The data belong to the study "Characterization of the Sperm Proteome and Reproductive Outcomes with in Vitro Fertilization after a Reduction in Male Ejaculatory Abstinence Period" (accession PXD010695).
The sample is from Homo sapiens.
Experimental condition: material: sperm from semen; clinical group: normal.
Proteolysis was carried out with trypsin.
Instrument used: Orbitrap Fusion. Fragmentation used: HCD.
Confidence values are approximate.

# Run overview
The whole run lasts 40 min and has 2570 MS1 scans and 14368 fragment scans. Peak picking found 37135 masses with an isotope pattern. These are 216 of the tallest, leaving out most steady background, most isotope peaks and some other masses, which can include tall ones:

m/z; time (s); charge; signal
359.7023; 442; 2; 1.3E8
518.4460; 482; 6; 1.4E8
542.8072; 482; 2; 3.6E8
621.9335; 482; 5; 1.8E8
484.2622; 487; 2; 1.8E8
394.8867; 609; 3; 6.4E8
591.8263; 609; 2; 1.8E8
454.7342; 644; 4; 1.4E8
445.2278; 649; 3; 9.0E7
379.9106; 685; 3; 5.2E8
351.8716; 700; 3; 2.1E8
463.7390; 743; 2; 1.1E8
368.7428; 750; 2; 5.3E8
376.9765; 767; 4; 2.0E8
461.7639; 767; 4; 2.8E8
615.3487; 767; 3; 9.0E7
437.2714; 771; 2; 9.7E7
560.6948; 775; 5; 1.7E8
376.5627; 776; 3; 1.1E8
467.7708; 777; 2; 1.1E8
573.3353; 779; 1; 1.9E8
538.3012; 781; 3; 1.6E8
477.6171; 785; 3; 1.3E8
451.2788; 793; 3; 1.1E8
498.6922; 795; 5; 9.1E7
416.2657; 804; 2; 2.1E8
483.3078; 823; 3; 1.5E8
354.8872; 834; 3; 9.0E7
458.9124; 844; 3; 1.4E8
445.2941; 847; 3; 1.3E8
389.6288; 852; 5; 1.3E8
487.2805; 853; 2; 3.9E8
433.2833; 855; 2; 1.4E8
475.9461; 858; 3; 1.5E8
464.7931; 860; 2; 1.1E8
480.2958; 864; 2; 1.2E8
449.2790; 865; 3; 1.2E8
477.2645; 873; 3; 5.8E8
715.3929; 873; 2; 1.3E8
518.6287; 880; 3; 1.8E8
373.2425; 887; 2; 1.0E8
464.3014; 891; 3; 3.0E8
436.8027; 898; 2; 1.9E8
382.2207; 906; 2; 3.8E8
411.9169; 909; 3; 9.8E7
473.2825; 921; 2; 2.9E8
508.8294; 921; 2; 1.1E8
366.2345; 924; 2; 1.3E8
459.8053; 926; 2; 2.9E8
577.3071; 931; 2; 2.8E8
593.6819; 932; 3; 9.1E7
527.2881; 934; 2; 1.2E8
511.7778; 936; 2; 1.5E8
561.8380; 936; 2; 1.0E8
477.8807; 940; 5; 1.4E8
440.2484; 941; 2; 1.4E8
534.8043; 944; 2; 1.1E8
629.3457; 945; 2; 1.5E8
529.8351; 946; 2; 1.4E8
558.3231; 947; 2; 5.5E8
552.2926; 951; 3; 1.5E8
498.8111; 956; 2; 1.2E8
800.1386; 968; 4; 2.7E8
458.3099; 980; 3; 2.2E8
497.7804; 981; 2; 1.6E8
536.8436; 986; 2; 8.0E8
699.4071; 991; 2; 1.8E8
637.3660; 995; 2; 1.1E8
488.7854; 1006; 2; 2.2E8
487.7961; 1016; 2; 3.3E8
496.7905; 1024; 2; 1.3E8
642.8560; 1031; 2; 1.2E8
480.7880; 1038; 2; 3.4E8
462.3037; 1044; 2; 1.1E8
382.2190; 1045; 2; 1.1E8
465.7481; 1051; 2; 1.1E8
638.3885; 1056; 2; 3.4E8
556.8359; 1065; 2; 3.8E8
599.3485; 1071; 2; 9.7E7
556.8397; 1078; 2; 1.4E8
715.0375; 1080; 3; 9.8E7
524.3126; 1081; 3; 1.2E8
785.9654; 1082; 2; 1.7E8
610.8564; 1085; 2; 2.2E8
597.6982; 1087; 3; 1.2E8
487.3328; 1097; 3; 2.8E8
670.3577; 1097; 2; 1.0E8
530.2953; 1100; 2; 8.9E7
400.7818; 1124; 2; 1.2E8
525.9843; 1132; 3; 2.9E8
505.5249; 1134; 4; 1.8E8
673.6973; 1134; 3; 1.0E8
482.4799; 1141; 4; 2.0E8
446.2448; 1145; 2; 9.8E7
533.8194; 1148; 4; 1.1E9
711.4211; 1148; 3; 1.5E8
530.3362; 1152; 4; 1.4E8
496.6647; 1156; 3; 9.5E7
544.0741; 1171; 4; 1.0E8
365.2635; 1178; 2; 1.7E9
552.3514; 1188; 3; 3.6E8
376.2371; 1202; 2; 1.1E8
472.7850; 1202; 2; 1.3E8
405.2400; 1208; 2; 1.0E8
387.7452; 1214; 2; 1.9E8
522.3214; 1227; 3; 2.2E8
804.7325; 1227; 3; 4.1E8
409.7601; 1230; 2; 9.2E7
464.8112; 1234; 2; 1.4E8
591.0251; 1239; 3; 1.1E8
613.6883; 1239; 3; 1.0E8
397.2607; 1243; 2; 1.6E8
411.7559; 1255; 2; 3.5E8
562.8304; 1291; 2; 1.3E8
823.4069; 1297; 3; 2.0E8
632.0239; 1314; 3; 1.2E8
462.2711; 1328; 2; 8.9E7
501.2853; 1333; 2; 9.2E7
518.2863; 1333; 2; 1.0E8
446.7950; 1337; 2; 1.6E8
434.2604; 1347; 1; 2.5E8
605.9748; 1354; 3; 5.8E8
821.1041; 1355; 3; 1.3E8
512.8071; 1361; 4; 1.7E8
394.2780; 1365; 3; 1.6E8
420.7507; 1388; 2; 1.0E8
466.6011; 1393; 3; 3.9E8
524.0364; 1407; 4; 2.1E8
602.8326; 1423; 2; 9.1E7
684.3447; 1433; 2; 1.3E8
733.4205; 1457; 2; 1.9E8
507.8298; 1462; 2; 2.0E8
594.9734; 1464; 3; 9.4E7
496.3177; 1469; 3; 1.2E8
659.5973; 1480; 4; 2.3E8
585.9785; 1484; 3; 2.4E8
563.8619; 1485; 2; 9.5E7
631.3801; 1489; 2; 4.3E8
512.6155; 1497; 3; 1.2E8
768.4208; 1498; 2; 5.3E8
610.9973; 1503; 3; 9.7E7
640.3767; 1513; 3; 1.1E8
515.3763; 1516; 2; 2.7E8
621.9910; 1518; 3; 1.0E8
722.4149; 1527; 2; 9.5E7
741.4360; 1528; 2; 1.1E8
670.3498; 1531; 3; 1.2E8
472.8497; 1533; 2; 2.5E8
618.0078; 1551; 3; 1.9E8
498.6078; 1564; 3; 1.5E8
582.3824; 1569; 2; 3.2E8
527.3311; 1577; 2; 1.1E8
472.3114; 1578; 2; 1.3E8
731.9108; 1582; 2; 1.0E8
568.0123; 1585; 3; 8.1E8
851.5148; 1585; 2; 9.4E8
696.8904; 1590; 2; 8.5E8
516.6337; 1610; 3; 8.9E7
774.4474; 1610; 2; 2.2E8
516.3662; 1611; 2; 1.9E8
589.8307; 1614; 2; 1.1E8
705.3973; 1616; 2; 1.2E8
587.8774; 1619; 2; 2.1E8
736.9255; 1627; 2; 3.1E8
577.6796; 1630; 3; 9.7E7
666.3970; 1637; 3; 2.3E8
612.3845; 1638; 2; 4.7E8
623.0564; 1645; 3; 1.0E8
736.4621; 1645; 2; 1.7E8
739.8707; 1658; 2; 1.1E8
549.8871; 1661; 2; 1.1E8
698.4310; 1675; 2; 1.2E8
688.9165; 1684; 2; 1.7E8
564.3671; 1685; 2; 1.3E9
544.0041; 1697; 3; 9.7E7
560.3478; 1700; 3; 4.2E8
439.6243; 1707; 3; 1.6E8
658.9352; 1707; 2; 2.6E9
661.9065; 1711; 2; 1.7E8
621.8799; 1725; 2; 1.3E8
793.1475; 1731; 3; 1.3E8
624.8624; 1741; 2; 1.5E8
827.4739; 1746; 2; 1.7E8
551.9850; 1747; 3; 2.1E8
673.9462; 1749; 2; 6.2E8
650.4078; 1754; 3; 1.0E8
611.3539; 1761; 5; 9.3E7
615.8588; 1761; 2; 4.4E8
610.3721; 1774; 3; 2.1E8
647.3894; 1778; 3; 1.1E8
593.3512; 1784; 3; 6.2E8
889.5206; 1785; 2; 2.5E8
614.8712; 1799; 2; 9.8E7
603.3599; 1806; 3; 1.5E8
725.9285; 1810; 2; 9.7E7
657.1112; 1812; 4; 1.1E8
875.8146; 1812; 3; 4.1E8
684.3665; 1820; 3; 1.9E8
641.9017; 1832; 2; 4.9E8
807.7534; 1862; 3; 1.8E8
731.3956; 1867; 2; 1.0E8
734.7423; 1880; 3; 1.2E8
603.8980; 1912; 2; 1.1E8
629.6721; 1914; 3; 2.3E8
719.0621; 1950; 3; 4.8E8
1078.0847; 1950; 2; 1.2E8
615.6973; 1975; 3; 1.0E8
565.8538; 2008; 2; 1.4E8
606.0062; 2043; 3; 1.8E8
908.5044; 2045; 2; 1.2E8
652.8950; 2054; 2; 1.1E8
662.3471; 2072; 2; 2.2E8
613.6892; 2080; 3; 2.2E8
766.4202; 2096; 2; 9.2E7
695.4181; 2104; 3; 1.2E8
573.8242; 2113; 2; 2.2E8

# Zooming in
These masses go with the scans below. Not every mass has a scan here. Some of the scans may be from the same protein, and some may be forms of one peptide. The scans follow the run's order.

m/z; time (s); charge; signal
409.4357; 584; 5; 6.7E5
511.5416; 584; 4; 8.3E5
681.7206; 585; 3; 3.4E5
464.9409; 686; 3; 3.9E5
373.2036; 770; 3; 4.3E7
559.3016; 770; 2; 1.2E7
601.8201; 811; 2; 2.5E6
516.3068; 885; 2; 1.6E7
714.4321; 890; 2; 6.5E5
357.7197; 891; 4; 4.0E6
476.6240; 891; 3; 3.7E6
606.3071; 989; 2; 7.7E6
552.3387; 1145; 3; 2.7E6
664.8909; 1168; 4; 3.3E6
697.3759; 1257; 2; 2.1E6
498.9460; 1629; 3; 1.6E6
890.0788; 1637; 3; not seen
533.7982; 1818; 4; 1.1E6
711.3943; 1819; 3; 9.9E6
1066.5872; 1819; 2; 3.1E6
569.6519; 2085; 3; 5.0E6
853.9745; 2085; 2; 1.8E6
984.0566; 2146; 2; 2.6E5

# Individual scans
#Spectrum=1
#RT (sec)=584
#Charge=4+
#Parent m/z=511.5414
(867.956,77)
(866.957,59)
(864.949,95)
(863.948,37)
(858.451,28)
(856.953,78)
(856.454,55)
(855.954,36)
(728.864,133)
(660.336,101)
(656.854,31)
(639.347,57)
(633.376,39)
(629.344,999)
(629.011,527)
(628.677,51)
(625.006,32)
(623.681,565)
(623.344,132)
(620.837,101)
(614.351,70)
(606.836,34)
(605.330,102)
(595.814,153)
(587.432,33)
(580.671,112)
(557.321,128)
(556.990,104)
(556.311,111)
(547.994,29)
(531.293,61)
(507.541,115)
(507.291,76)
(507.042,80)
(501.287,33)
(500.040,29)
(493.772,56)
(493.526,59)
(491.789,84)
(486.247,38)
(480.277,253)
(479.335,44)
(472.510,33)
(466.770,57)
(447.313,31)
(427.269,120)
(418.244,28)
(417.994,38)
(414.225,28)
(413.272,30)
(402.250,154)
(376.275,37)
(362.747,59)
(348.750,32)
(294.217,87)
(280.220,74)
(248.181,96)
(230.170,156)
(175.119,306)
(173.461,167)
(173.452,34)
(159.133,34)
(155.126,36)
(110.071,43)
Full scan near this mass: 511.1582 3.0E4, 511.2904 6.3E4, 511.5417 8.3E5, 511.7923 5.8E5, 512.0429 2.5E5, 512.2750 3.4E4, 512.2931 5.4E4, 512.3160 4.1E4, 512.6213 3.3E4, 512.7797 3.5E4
Possible identities: {"(+229.16)-K(+229.16)HEEEEAK(+229.16)AER": 0.99}
Source protein: Proteasome subunit alpha type-4 (PSMA4, P25789)
Annotated peaks: 175.119 is y1+ +R, 402.250 is y5++, 466.770 is y6++ +E, 531.293 is y7++ +E, 595.814 is y8++ +E, 660.336 is y9++ +E, 728.864 is y10++ +H, 486.247 is y10+++, 587.432 is b1+ +(+229.16)-K(+229.16), 294.217 is b1++, 362.747 is b2++ +H, 427.269 is b3++ +E, 491.789 is b4++ +E, 556.311 is b5++ +E, 620.837 is b6++ +E, 414.225 is b6+++, 556.990 is b8+++ +AK(+229.16), 580.671 is b9+++ +A, 623.681 is b10+++ +E, 507.042 is precursor-H2O++++, 110.071 is imm(H), 230.170 is intact tag, 507.291 is precursor-H2O++++ 13C, 507.541 is precursor-H2O++++ 13C2, 557.321 is b8+++ 13C

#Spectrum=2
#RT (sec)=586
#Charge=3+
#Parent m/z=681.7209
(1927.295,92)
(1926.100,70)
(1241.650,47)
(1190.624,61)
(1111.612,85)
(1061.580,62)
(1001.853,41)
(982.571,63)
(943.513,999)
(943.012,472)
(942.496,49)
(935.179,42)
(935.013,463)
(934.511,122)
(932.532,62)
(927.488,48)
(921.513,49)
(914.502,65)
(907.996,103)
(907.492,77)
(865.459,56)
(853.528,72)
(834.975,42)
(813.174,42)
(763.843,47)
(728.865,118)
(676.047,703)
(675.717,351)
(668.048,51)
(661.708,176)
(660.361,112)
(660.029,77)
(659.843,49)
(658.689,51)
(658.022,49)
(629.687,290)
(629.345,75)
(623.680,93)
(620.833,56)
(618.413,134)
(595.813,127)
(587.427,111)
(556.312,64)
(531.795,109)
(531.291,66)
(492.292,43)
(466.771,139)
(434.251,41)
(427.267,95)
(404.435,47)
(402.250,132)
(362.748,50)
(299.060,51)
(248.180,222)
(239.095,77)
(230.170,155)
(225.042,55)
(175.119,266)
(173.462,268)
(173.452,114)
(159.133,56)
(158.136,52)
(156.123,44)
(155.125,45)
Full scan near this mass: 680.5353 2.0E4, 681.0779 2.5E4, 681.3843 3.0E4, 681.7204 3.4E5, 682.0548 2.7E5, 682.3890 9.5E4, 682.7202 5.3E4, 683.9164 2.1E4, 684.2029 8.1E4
The same neutral mass as scan 1, at another charge and at about the same time. Recurring here: scan 1's b5++, b6++, y1+, y5++, y6++, y7++, y8++ and y10++.
Possible identities: {"(+229.16)-K(+229.16)HEEEEAK(+229.16)AER": 0.99}
Source protein: Proteasome subunit alpha type-4 (PSMA4, P25789)
Annotated peaks: 175.119 is y1+ +R, 402.250 is y5++, 932.532 is y6+ +E, 466.771 is y6++, 1061.580 is y7+ +E, 531.291 is y7++, 1190.624 is y8+ +E, 595.813 is y8++, 728.865 is y10++ +HE, 587.427 is b1+ +(+229.16)-K(+229.16), 362.748 is b2++ +H, 853.528 is b3+ +E, 427.267 is b3++, 982.571 is b4+ +E, 1111.612 is b5+ +E, 556.312 is b5++, 620.833 is b6++ +E, 834.975 is b8++ +AK(+229.16), 935.013 is b10++ +AE, 675.717 is precursor-H2O+++, 676.047 is precursor-NH3+++, 230.170 is intact tag

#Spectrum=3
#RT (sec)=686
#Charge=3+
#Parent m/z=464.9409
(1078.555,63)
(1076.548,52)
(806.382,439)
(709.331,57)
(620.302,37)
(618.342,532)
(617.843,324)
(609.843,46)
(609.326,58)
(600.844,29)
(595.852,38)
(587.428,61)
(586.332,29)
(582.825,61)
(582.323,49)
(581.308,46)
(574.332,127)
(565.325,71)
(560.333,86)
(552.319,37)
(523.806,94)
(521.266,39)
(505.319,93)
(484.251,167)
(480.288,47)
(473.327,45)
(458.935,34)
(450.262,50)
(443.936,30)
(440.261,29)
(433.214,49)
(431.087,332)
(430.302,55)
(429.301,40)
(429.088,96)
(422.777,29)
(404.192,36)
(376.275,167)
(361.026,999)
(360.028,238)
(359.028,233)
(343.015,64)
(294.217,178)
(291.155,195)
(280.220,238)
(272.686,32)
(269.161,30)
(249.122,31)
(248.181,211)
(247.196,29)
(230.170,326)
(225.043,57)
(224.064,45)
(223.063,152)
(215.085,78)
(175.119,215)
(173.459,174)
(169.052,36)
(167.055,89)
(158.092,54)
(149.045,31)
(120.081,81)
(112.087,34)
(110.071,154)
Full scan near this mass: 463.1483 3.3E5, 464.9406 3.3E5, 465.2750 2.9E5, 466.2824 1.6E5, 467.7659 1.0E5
Possible identities: {"(+229.16)-K(+229.16)PGMSSTAR": 0.99}
Source protein: Charged multivesicular body protein 4c (CHMP4C, Q96CF2)
Annotated peaks: 175.119 is y1+ +R, 521.266 is y5+, 709.331 is y7+ +GM, 806.382 is y8+ +P, 587.428 is b1+ +(+229.16)-K(+229.16), 294.217 is b1++, 480.288 is b5++, 523.806 is b6++ +S, 574.332 is b7++ +T, 609.843 is b8++ +A, 158.092 is y1-NH3+, 565.325 is b7-H2O++, 600.844 is b8-H2O++, 458.935 is precursor-H2O+++, 112.087 is imm(R-NH3), 230.170 is intact tag

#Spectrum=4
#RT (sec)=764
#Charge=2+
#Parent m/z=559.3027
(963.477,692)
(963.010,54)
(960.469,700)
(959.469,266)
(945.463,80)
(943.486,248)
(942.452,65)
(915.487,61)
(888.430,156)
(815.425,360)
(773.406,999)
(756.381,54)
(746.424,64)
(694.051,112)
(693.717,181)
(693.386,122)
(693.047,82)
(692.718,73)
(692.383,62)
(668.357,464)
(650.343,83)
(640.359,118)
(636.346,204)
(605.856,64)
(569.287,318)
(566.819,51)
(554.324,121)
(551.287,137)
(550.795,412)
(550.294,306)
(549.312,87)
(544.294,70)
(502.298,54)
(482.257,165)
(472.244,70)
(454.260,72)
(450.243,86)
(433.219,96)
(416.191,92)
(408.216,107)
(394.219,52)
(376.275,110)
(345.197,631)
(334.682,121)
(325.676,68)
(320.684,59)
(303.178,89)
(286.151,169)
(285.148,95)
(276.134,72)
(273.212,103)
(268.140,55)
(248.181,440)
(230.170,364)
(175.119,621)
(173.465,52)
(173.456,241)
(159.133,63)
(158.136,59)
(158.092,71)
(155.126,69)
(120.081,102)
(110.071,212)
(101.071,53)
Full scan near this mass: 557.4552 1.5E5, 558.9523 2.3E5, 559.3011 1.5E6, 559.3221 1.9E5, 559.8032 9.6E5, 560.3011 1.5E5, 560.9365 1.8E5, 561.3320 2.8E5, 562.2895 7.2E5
Possible identities: {"(+229.16)-DHSVFQR": 0.99}
Source protein: DnaJ homolog subfamily A member 4 (DNAJA4, Q8WW22)
Annotated peaks: 175.119 is y1+ +R, 303.178 is y2+ +Q, 450.243 is y3+ +F, 549.312 is y4+ +V, 636.346 is y5+ +S, 773.406 is y6+ +H, 345.197 is b1+ +(+229.16)-D, 482.257 is b2+ +H, 569.287 is b3+ +S, 668.357 is b4+ +V, 334.682 is b4++, 815.425 is b5+ +F, 408.216 is b5++, 943.486 is b6+ +Q, 472.244 is b6++, 158.092 is y1-NH3+, 286.151 is y2-NH3+, 433.219 is y3-NH3+, 756.381 is y6-NH3+, 650.343 is b4-H2O+, 325.676 is b4-H2O++, 454.260 is a2+, 640.359 is a4+, 915.487 is a6+, 550.294 is precursor-H2O++, 276.134 is internal FQ, 101.071 is imm(Q), 110.071 is imm(H), 120.081 is imm(F), 230.170 is intact tag, 550.795 is precursor-H2O++ 13C

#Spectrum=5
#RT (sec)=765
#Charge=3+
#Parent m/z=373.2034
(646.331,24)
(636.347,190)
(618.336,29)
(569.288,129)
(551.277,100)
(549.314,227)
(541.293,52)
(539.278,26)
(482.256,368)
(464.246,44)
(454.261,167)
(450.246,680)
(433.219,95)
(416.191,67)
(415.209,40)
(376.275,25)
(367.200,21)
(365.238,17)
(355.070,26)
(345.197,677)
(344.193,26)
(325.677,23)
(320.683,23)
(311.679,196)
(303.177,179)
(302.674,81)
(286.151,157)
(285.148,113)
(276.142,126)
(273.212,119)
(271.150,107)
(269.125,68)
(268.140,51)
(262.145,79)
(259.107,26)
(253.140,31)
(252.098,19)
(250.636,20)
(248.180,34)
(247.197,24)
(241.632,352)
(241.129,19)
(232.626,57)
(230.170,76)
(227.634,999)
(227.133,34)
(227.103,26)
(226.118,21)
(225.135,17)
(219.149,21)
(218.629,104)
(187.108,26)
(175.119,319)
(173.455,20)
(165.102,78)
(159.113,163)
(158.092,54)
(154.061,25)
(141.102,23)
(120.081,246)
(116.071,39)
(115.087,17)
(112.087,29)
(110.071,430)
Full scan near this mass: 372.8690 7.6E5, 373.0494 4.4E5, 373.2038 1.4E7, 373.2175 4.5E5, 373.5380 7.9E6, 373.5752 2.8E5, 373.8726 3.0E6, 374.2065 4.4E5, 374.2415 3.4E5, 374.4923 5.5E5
Same neutral mass as scan 4, at another charge and at about the same time. Recurring here: scan 4's b1+, b2+, b3+, y1+, y2+, y3+, y4+ and y5+.
Possible identities: {"(+229.16)-DHSVFQR": 0.99}
Source protein: DnaJ homolog subfamily A member 4 (DNAJA4, Q8WW22)
Annotated peaks: 175.119 is y1+ +R, 303.177 is y2+ +Q, 450.246 is y3+ +F, 549.314 is y4+ +V, 636.347 is y5+ +S, 345.197 is b1+ +(+229.16)-D, 482.256 is b2+ +H, 241.632 is b2++, 569.288 is b3+ +S, 285.148 is b3++, 158.092 is y1-NH3+, 286.151 is y2-NH3+, 433.219 is y3-NH3+, 618.336 is y5-H2O+, 464.246 is b2-H2O+, 232.626 is b2-H2O++, 551.277 is b3-H2O+, 276.142 is b3-H2O++, 325.677 is b4-H2O++, 454.261 is a2+, 541.293 is a3+, 367.200 is precursor-H2O+++, 159.113 is internal SV-CO, 187.108 is internal SV, 110.071 is imm(H), 112.087 is imm(R-NH3), 120.081 is imm(F), 230.170 is intact tag

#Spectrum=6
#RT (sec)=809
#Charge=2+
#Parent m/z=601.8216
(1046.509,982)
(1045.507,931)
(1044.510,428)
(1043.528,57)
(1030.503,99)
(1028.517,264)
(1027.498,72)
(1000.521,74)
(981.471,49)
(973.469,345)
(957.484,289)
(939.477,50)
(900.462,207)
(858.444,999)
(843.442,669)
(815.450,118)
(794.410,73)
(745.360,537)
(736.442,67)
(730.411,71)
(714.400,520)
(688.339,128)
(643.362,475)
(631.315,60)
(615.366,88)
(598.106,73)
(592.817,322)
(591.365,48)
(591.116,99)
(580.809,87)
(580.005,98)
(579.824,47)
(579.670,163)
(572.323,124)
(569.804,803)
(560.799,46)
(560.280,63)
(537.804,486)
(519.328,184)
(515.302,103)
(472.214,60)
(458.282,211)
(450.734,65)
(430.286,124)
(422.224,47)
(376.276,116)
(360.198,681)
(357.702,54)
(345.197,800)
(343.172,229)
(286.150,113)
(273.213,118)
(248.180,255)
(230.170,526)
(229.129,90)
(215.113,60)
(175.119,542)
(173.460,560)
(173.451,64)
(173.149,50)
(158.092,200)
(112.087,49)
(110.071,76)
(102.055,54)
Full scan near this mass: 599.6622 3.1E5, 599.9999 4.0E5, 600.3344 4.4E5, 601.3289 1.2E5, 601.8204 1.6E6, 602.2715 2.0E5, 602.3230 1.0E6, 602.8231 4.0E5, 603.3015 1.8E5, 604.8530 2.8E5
Possible identities: {"(+229.16)-DLGGAAEGGAR": 0.99}
Source protein: NLR family member X1 (NLRX1, Q86UT6)
Annotated peaks: 175.119 is y1+ +R, 360.198 is y4+ +GGA, 560.280 is y6+ +AE, 631.315 is y7+ +A, 688.339 is y8+ +G, 745.360 is y9+ +G, 858.444 is y10+ +L, 345.197 is b1+ +(+229.16)-D, 458.282 is b2+ +L, 515.302 is b3+ +G, 572.323 is b4+ +G, 643.362 is b5+ +A, 714.400 is b6+ +A, 843.442 is b7+ +E, 900.462 is b8+ +G, 957.484 is b9+ +G, 1028.517 is b10+ +A, 158.092 is y1-NH3+, 229.129 is y2-NH3+, 286.150 is y3-NH3+, 343.172 is y4-NH3+, 472.214 is y5-NH3+, 939.477 is b9-H2O+, 430.286 is a2+, 615.366 is a5+, 815.450 is a7+, 1000.521 is a10+, 592.817 is precursor-H2O++, 102.055 is imm(E), 112.087 is imm(R-NH3), 230.170 is intact tag

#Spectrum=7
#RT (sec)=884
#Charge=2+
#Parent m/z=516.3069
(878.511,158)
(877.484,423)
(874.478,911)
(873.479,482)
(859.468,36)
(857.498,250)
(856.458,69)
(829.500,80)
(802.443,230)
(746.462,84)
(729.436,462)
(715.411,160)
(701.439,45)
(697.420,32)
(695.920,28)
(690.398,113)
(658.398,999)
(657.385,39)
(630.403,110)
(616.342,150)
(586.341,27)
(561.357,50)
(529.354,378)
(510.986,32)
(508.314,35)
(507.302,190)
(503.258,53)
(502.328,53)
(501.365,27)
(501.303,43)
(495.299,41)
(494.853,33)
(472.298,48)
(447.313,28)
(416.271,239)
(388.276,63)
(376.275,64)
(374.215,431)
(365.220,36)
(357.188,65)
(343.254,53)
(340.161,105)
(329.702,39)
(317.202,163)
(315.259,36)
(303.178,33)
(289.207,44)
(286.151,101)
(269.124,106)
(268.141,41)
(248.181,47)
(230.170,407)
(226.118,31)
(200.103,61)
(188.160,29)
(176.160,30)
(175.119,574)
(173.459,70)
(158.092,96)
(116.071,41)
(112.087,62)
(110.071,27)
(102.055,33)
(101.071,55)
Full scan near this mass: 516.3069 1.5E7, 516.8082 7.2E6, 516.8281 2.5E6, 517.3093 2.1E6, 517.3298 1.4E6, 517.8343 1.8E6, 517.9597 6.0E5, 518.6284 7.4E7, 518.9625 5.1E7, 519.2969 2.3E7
Possible identities: {"(+229.16)-SVLEAQR": 0.99}
Source protein: Toll-interacting protein (TOLLIP, Q9H0E2)
Annotated peaks: 175.119 is y1+ +R, 303.178 is y2+ +Q, 374.215 is y3+ +A, 503.258 is y4+ +E, 616.342 is y5+ +L, 715.411 is y6+ +V, 317.202 is b1+ +(+229.16)-S, 416.271 is b2+ +V, 529.354 is b3+ +L, 658.398 is b4+ +E, 729.436 is b5+ +A, 857.498 is b6+ +Q, 158.092 is y1-NH3+, 286.151 is y2-NH3+, 357.188 is y3-NH3+, 289.207 is a1+, 388.276 is a2+, 501.365 is a3+, 630.403 is a4+, 701.439 is a5+, 829.500 is a6+, 507.302 is precursor-H2O++, 200.103 is internal AQ, 101.071 is imm(Q), 102.055 is imm(E), 112.087 is imm(R-NH3), 230.170 is intact tag

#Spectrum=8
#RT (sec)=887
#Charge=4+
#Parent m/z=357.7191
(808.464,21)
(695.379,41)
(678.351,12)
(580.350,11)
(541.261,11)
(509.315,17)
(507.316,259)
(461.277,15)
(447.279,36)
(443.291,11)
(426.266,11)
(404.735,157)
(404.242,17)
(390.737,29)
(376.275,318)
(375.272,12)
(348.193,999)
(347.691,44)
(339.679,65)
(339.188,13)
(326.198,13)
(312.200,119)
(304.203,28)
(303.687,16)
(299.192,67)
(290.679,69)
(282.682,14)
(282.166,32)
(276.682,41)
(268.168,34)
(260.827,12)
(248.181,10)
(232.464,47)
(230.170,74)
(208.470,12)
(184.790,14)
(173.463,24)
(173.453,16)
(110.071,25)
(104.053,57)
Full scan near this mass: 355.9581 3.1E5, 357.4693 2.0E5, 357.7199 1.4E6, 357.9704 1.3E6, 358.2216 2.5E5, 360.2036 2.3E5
Possible identities: {"(+229.16)-RGHDLIMK(+229.16)": 0.99}
Source protein: DnaJ homolog subfamily A member 4 (DNAJA4, Q8WW22)
Annotated peaks: 376.275 is y1+ +K(+229.16), 507.316 is y2+ +M, 443.291 is b2+ +(+229.16)-RG, 580.350 is b3+ +H, 290.679 is b3++, 695.379 is b4+ +D, 348.193 is b4++, 232.464 is b4+++, 808.464 is b5+ +L, 404.735 is b5++, 461.277 is b6++ +I, 426.266 is b2-NH3+, 282.166 is b3-NH3++, 678.351 is b4-NH3+, 339.188 is b4-H2O++, 339.679 is b4-NH3++, 104.053 is imm(M), 110.071 is imm(H), 230.170 is intact tag

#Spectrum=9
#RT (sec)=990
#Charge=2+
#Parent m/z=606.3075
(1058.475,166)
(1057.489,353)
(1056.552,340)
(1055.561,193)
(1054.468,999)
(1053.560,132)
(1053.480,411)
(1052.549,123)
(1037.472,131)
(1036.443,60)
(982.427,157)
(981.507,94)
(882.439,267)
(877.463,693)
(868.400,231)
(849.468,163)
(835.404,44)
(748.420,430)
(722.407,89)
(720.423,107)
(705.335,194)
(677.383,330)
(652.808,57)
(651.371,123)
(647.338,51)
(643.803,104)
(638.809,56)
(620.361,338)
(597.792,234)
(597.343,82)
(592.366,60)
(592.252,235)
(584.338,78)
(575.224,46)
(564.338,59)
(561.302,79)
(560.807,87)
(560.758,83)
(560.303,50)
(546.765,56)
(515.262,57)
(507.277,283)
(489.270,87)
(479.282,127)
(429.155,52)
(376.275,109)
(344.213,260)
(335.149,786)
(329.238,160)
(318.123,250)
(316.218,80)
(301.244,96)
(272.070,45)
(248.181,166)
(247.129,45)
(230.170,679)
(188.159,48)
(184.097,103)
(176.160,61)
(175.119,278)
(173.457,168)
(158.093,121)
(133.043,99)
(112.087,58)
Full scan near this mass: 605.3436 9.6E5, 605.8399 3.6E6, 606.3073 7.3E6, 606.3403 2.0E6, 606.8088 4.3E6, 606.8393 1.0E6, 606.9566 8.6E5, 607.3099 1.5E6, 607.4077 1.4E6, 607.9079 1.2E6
Possible identities: {"(+229.16)-NYLGAEC(+57.02)R": 0.99}
Source protein: Protein flightless-1 homolog (FLII, Q13045)
Annotated peaks: 175.119 is y1+ +R, 335.149 is y2+ +C(+57.02), 592.252 is y5+ +GAE, 705.335 is y6+ +L, 868.400 is y7+ +Y, 344.213 is b1+ +(+229.16)-N, 507.277 is b2+ +Y, 620.361 is b3+ +L, 677.383 is b4+ +G, 748.420 is b5+ +A, 877.463 is b6+ +E, 158.093 is y1-NH3+, 318.123 is y2-NH3+, 575.224 is y5-NH3+, 489.270 is b2-H2O+, 316.218 is a1+, 479.282 is a2+, 592.366 is a3+, 720.423 is a5+, 849.468 is a6+, 597.792 is precursor-NH3++, 112.087 is imm(R-NH3), 133.043 is imm(C(cam)), 230.170 is intact tag
Likely co-fragmented peptide: (+229.16)-VC(+57.02)ASGMK(+229.16) (2+, m/z 605.84): 376.275 is y1+, 560.303 is b3+, 564.338 is y3+, 647.338 is b4+, 651.371 is y4+, 722.407 is y5+, 835.404 is b6+, 882.439 is y6+

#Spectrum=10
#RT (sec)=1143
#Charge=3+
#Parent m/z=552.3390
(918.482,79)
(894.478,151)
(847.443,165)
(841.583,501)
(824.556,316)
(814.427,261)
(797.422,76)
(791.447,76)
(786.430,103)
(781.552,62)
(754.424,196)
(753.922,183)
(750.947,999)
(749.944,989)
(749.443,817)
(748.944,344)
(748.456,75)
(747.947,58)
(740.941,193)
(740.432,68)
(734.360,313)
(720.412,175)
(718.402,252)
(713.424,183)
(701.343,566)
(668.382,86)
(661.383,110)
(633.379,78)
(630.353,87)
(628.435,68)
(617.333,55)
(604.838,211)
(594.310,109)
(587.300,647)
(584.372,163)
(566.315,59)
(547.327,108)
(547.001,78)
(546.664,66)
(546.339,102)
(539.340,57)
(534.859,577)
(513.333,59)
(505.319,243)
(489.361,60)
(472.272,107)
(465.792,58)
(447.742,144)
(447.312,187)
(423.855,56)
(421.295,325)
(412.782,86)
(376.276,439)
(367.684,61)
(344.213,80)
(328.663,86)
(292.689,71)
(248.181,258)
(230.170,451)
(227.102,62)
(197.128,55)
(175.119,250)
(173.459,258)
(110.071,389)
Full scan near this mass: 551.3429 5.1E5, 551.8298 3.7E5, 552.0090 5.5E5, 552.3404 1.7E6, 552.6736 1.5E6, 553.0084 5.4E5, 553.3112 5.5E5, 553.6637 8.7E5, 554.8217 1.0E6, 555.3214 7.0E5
Possible identities: {"(+229.16)-GGQDNIPVLK(+229.16)R": 0.99}
Source protein: Sodium/potassium-transporting ATPase subunit alpha-3 (ATP1A3, P13637)
Annotated peaks: 175.119 is y1+ +R, 841.583 is y5+, 421.295 is y5++, 534.859 is y7++ +NI, 344.213 is b2+ +(+229.16)-GG, 472.272 is b3+ +Q, 587.300 is b4+ +D, 701.343 is b5+ +N, 814.427 is b6+ +I, 628.435 is y3-NH3+, 824.556 is y5-NH3+, 412.782 is y5-NH3++, 786.430 is a6+, 546.339 is precursor-H2O+++, 546.664 is precursor-NH3+++, 230.170 is intact tag, 547.001 is precursor-NH3+++ 13C

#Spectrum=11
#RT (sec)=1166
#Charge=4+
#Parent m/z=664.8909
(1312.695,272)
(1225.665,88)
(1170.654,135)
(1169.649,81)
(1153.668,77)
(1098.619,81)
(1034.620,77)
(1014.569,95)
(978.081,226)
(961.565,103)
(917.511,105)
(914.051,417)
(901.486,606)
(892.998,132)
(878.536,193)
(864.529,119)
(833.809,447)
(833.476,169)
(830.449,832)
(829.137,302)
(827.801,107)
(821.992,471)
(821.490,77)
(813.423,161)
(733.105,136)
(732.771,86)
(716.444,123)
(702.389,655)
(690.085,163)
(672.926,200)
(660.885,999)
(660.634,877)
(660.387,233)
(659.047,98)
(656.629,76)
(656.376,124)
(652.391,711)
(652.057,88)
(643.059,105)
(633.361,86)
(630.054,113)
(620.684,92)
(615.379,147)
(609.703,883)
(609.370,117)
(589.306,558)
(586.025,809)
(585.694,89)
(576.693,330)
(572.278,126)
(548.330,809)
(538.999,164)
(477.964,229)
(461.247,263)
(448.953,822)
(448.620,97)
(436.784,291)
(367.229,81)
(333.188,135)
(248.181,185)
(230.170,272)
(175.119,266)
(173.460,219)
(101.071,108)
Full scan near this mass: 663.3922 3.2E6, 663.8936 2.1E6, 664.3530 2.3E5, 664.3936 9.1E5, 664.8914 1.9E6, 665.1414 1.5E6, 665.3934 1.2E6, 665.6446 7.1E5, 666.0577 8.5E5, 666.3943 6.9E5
Possible identities: {"(+229.16)-VK(+229.16)ADK(+229.16)DSPNLAQLQQASR": 0.99}
Source protein: Huntingtin-interacting protein 1 (HIP1, O00291)
Annotated peaks: 175.119 is y1+ +R, 333.188 is y3+ +AS, 461.247 is y4+ +Q, 589.306 is y5+ +Q, 702.389 is y6+ +L, 830.449 is y7+ +Q, 901.486 is y8+ +A, 1014.569 is y9+ +L, 1225.665 is y11+ +PN, 1312.695 is y12+ +S, 892.998 is y14++ +K(+229.16)D, 436.784 is b4++, 672.926 is b6++ +K(+229.16)D, 448.953 is b6+++, 716.444 is b7++ +S, 477.964 is b7+++, 821.992 is b9++ +PN, 548.330 is b9+++, 878.536 is b10++ +L, 586.025 is b10+++, 914.051 is b11++ +A, 609.703 is b11+++, 978.081 is b12++ +Q, 652.391 is b12+++, 1034.620 is b13++ +L, 690.085 is b13+++, 732.771 is b14+++ +Q, 572.278 is y5-NH3+, 813.423 is y7-NH3+, 1153.668 is b15-H2O++, 660.387 is precursor-H2O++++, 660.634 is precursor-NH3++++, 101.071 is imm(Q), 230.170 is intact tag, 660.885 is precursor-NH3++++ 13C, 733.105 is b14+++ 13C

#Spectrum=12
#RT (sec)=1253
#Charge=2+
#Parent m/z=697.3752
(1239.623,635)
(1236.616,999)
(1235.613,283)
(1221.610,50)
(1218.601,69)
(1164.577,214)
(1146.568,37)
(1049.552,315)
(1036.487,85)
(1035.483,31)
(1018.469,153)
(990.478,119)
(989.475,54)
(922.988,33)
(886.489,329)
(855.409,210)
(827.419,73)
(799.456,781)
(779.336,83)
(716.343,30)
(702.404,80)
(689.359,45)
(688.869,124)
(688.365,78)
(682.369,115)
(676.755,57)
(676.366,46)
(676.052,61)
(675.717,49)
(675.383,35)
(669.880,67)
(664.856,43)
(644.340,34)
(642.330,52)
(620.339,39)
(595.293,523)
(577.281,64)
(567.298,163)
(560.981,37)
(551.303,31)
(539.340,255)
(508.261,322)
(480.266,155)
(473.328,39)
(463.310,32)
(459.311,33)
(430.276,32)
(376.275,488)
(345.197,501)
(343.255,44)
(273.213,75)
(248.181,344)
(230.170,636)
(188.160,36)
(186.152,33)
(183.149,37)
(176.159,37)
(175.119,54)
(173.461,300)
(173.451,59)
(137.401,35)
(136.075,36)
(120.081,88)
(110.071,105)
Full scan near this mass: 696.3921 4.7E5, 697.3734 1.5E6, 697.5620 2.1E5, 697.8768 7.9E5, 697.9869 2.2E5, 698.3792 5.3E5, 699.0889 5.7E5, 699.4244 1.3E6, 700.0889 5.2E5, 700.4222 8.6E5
Possible identities: {"(+229.16)-DYSPYYK(+229.16)": 0.99}
Source protein: Keratin, type I cytoskeletal 13 (KRT13, P13646) (or a close relative), a common contaminant
Annotated peaks: 376.275 is y1+ +K(+229.16), 539.340 is y2+ +Y, 702.404 is y3+ +Y, 799.456 is y4+ +P, 886.489 is y5+ +S, 1049.552 is y6+ +Y, 345.197 is b1+ +(+229.16)-D, 508.261 is b2+ +Y, 595.293 is b3+ +S, 855.409 is b5+ +PY, 1018.469 is b6+ +Y, 577.281 is b3-H2O+, 480.266 is a2+, 567.298 is a3+, 827.419 is a5+, 990.478 is a6+, 688.365 is precursor-H2O++, 136.075 is imm(Y), 230.170 is intact tag, 688.869 is precursor-H2O++ 13C

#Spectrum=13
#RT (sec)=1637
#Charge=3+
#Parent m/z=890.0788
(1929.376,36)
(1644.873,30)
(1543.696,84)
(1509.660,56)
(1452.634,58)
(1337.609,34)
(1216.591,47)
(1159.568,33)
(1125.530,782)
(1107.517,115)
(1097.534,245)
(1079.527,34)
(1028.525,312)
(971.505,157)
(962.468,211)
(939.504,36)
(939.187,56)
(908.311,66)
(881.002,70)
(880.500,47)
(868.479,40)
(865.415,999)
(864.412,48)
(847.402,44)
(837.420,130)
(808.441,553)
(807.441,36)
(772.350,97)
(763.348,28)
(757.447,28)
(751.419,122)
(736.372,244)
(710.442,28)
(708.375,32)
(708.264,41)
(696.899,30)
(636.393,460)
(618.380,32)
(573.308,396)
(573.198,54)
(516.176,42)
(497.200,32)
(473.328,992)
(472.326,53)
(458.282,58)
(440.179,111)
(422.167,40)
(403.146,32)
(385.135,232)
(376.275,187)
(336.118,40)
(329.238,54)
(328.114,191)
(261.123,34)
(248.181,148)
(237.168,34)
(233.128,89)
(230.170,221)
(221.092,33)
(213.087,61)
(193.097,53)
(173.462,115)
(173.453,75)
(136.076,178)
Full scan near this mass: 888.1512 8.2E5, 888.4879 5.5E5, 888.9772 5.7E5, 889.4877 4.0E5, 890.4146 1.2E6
Possible identities: {"(+229.16)-VEDYEPYPDDGMGYGDYPK(+229.16)": 0.99}
Source protein: NADH dehydrogenase [ubiquinone] 1 beta subcomplex subunit 8, mitochondrial (NDUFB8, O95169)
Annotated peaks: 376.275 is y1+ +K(+229.16), 473.328 is y2+ +P, 237.168 is y2++, 636.393 is y3+ +Y, 751.419 is y4+ +D, 808.441 is y5+ +G, 971.505 is y6+ +Y, 1028.525 is y7+ +G, 1159.568 is y8+ +M, 1216.591 is y9+ +G, 1543.696 is y12+ +PDD, 772.350 is y12++, 329.238 is b1+ +(+229.16)-V, 458.282 is b2+ +E, 573.308 is b3+ +D, 736.372 is b4+ +Y, 865.415 is b5+ +E, 962.468 is b6+ +P, 1125.530 is b7+ +Y, 1337.609 is b9+ +PD, 1452.634 is b10+ +D, 1509.660 is b11+ +G, 618.380 is y3-H2O+, 763.348 is y12-H2O++, 847.402 is b5-H2O+, 1107.517 is b7-H2O+, 708.375 is a4+, 837.420 is a5+, 1097.534 is a7+, 193.097 is internal GY-CO, 213.087 is internal PD, 221.092 is internal GY, 233.128 is internal PY-CO, 261.123 is internal PY, 328.114 is internal PDD, 336.118 is internal YGD, 385.135 is internal PDDG, 516.176 is internal PDDGM, 573.198 is internal PDDGMG, 136.076 is imm(Y), 230.170 is intact tag

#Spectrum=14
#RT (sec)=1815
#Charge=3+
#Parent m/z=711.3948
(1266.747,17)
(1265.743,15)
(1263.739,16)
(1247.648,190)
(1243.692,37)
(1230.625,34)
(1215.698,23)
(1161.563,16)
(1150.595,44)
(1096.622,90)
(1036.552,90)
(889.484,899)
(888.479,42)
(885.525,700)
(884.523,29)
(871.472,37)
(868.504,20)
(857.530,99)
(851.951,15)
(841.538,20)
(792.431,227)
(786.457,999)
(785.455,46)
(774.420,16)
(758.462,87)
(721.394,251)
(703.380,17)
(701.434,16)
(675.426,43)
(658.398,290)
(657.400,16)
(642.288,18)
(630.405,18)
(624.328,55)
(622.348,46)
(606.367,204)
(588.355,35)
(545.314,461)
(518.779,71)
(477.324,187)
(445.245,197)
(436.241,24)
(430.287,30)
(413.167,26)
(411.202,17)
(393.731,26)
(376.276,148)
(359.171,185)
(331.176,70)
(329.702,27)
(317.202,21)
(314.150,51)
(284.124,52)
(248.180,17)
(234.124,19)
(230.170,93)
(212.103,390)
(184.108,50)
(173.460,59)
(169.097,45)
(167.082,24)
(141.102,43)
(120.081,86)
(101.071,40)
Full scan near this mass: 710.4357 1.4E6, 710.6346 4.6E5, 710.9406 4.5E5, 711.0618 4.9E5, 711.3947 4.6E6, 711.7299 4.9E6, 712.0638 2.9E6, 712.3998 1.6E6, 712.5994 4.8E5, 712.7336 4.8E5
Possible identities: {"(+229.16)-SLDIQVPNFPADETK(+229.16)": 0.99}
Source protein: Glutamine--tRNA ligase (QARS1, P47897)
Annotated peaks: 376.276 is y1+ +K(+229.16), 477.324 is y2+ +T, 606.367 is y3+ +E, 721.394 is y4+ +D, 792.431 is y5+ +A, 889.484 is y6+ +P, 445.245 is y6++, 1036.552 is y7+ +F, 518.779 is y7++, 1150.595 is y8+ +N, 1247.648 is y9+ +P, 624.328 is y9++, 851.951 is y13++, 317.202 is b1+ +(+229.16)-S, 430.287 is b2+ +L, 545.314 is b3+ +D, 658.398 is b4+ +I, 786.457 is b5+ +Q, 885.525 is b6+ +V, 1096.622 is b8+ +PN, 1243.692 is b9+ +F, 588.355 is y3-H2O+, 703.380 is y4-H2O+, 774.420 is y5-H2O+, 871.472 is y6-H2O+, 436.241 is y6-H2O++, 1230.625 is y9-NH3+, 868.504 is b6-NH3+, 630.405 is a4+, 758.462 is a5+, 857.530 is a6+, 1215.698 is a9+, 141.102 is internal PA-CO, 169.097 is internal PA, 184.108 is internal PN-CO, 212.103 is internal PN, 284.124 is internal PAD, 359.171 is internal PNF, 413.167 is internal PADE, 642.288 is internal PNFPAD, 101.071 is imm(Q), 120.081 is imm(F), 230.170 is intact tag

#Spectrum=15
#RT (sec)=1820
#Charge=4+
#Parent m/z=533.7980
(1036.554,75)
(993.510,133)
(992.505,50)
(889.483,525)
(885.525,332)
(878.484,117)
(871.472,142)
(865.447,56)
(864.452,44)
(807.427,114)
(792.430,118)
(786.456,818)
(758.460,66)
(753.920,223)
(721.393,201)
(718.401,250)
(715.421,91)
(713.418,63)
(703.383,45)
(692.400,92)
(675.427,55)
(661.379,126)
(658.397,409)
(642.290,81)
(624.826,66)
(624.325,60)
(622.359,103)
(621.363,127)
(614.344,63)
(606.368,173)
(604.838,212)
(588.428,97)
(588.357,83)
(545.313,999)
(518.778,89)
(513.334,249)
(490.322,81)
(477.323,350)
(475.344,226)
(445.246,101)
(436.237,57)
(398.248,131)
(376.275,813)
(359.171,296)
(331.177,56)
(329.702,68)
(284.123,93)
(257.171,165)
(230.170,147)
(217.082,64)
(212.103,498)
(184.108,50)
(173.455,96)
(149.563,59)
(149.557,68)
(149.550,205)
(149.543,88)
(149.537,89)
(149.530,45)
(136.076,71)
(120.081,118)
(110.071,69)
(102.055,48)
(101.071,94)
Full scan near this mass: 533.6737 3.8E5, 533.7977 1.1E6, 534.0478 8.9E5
Same neutral mass as scan 14, in a different charge state and at about the same time. Shared peaks include that scan's y3+, y4+, y5+, y6+, y6++, y7+, y7++ and y9++.
Possible identities: {"(+229.16)-SLDIQVPNFPADETK(+229.16)": 0.99}
Source protein: Glutamine--tRNA ligase (QARS1, P47897)
Annotated peaks: 376.275 is y1+ +K(+229.16), 477.323 is y2+ +T, 606.368 is y3+ +E, 721.393 is y4+ +D, 792.430 is y5+ +A, 889.483 is y6+ +P, 445.246 is y6++, 1036.554 is y7+ +F, 518.778 is y7++, 624.325 is y9++ +PN, 545.313 is b3+ +(+229.16)-SLD, 658.397 is b4+ +I, 786.456 is b5+ +Q, 885.525 is b6+ +V, 588.357 is y3-H2O+, 703.383 is y4-H2O+, 871.472 is y6-H2O+, 436.237 is y6-H2O++, 758.460 is a5+, 184.108 is internal PN-CO, 212.103 is internal PN, 284.123 is internal PAD, 359.171 is internal PNF, 642.290 is internal PNFPAD, 101.071 is imm(Q), 102.055 is imm(E), 120.081 is imm(F), 230.170 is intact tag, 624.826 is y9++ 13C

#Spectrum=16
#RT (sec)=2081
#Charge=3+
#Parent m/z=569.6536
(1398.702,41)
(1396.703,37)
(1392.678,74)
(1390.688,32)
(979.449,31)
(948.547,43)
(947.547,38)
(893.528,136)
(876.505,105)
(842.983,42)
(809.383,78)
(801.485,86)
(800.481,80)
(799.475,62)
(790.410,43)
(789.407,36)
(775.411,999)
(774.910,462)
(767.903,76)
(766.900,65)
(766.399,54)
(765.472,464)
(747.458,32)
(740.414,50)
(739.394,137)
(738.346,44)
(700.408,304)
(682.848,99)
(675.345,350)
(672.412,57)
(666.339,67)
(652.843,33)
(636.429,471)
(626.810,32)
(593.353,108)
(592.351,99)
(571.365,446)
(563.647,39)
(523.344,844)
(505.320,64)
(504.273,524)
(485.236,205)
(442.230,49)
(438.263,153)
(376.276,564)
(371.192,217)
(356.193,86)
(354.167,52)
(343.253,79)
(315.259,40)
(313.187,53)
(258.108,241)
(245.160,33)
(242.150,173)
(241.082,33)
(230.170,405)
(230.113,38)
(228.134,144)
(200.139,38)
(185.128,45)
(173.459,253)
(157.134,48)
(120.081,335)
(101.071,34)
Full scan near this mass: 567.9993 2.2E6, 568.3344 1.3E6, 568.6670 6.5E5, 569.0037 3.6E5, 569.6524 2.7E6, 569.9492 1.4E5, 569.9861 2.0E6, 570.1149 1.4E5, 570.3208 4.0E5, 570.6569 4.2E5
Possible identities: none found

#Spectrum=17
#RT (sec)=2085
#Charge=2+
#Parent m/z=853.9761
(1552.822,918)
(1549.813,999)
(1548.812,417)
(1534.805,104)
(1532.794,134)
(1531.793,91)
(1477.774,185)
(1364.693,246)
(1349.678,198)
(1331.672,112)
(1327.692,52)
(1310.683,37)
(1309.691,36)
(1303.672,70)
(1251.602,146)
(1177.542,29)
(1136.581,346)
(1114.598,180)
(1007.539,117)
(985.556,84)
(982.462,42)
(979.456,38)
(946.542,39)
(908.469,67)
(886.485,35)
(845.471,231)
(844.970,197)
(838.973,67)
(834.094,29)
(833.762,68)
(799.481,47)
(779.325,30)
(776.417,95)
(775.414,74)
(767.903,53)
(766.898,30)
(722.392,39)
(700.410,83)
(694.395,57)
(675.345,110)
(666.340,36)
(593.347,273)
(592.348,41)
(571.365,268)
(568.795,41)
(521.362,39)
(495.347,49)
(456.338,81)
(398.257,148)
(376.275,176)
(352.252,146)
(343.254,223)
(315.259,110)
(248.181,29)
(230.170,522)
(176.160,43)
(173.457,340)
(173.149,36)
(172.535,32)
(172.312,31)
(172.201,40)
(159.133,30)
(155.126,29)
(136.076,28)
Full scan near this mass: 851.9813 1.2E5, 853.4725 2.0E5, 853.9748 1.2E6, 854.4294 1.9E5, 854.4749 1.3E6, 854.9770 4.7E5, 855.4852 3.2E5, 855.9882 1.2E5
Possible identities: {"(+229.16)-LLDEVFFSEK(+229.16) with a sodium ion in place of a proton (+21.982 Da); the site is not settled": 0.90}
Source protein: Proteasome subunit alpha type-4 (PSMA4, P25789)
Annotated peaks: 376.275 is y1+ +K(+229.16), 908.469 is y5+, 1007.539 is y6+ +V, 1136.581 is y7+ +E, 568.795 is y7++, 1251.602 is y8+ +D, 1364.693 is y9+ +L, 343.254 is b1+ +(+229.16)-L, 456.338 is b2+ +L, 571.365 is b3+ +D, 700.410 is b4+ +E, 799.481 is b5+ +V, 946.542 is b6+ +F, 1331.672 is b9+ +FSE(+21.98), 315.259 is a1+, 1303.672 is a9+, 844.970 is precursor-H2O++, 230.170 is intact tag, 845.471 is precursor-H2O++ 13C

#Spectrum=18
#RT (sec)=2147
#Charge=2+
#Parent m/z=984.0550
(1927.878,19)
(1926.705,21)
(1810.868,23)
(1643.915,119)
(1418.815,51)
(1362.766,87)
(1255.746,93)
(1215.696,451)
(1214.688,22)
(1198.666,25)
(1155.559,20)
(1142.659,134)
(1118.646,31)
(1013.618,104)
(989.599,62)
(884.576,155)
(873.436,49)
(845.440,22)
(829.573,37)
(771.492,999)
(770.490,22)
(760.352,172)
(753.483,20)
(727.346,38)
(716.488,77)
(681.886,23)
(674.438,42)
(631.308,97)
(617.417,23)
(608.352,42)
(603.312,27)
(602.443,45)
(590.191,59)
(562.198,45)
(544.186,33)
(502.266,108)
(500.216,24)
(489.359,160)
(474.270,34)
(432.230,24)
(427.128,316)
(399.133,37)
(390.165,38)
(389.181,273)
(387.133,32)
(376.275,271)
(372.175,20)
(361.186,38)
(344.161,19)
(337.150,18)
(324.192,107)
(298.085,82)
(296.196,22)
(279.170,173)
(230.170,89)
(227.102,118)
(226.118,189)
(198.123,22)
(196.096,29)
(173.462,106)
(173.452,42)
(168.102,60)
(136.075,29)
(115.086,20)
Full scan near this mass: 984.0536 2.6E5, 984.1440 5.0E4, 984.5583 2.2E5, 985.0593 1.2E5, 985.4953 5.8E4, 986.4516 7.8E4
Possible identities: unassigned

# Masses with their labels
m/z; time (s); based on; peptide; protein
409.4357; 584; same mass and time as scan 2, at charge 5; (+229.16)-K(+229.16)HEEEEAK(+229.16)AER; PSMA4
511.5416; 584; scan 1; (+229.16)-K(+229.16)HEEEEAK(+229.16)AER; PSMA4
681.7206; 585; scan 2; (+229.16)-K(+229.16)HEEEEAK(+229.16)AER; PSMA4
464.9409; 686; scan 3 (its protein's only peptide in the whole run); (+229.16)-K(+229.16)PGMSSTAR; CHMP4C (rests on one peptide)
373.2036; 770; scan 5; (+229.16)-DHSVFQR; DNAJA4
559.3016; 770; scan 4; (+229.16)-DHSVFQR; DNAJA4
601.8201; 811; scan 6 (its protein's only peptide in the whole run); (+229.16)-DLGGAAEGGAR; NLRX1 (rests on one peptide)
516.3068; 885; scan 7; (+229.16)-SVLEAQR; TOLLIP
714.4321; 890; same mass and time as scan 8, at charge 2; (+229.16)-RGHDLIMK(+229.16); DNAJA4
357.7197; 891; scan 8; (+229.16)-RGHDLIMK(+229.16); DNAJA4
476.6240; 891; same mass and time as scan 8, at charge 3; (+229.16)-RGHDLIMK(+229.16); DNAJA4
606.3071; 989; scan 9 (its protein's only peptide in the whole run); (+229.16)-NYLGAEC(+57.02)R; FLII (rests on one peptide)
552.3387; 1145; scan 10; (+229.16)-GGQDNIPVLK(+229.16)R; ATP1A3
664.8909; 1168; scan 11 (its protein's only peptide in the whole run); (+229.16)-VK(+229.16)ADK(+229.16)DSPNLAQLQQASR; HIP1 (rests on one peptide)
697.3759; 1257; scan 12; (+229.16)-DYSPYYK(+229.16); KRT13 (or a close relative), a contaminant
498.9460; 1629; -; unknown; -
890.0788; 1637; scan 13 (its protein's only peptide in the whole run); (+229.16)-VEDYEPYPDDGMGYGDYPK(+229.16); NDUFB8 (rests on one peptide)
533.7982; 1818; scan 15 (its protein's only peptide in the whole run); (+229.16)-SLDIQVPNFPADETK(+229.16); QARS1 (rests on one peptide)
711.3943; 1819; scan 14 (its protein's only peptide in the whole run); (+229.16)-SLDIQVPNFPADETK(+229.16); QARS1 (rests on one peptide)
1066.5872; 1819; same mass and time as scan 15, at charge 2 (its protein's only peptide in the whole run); (+229.16)-SLDIQVPNFPADETK(+229.16); QARS1 (rests on one peptide)
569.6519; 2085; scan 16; unknown; -
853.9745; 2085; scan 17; (+229.16)-LLDEVFFSEK(+229.16) with a sodium ion in place of a proton (+21.982 Da) (unlocalised); PSMA4
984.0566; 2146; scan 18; unknown; -

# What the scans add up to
- Scans 1, 2 and 17: 2 peptides of Proteasome subunit alpha type-4 (PSMA4, P25789). These scans cover residues 55-64 and 239-249 of its 261 residues.
- Scans 4, 5 and 8: 2 peptides of DnaJ homolog subfamily A member 4 (DNAJA4, Q8WW22). These scans cover residues 248-262 of its 397 residues.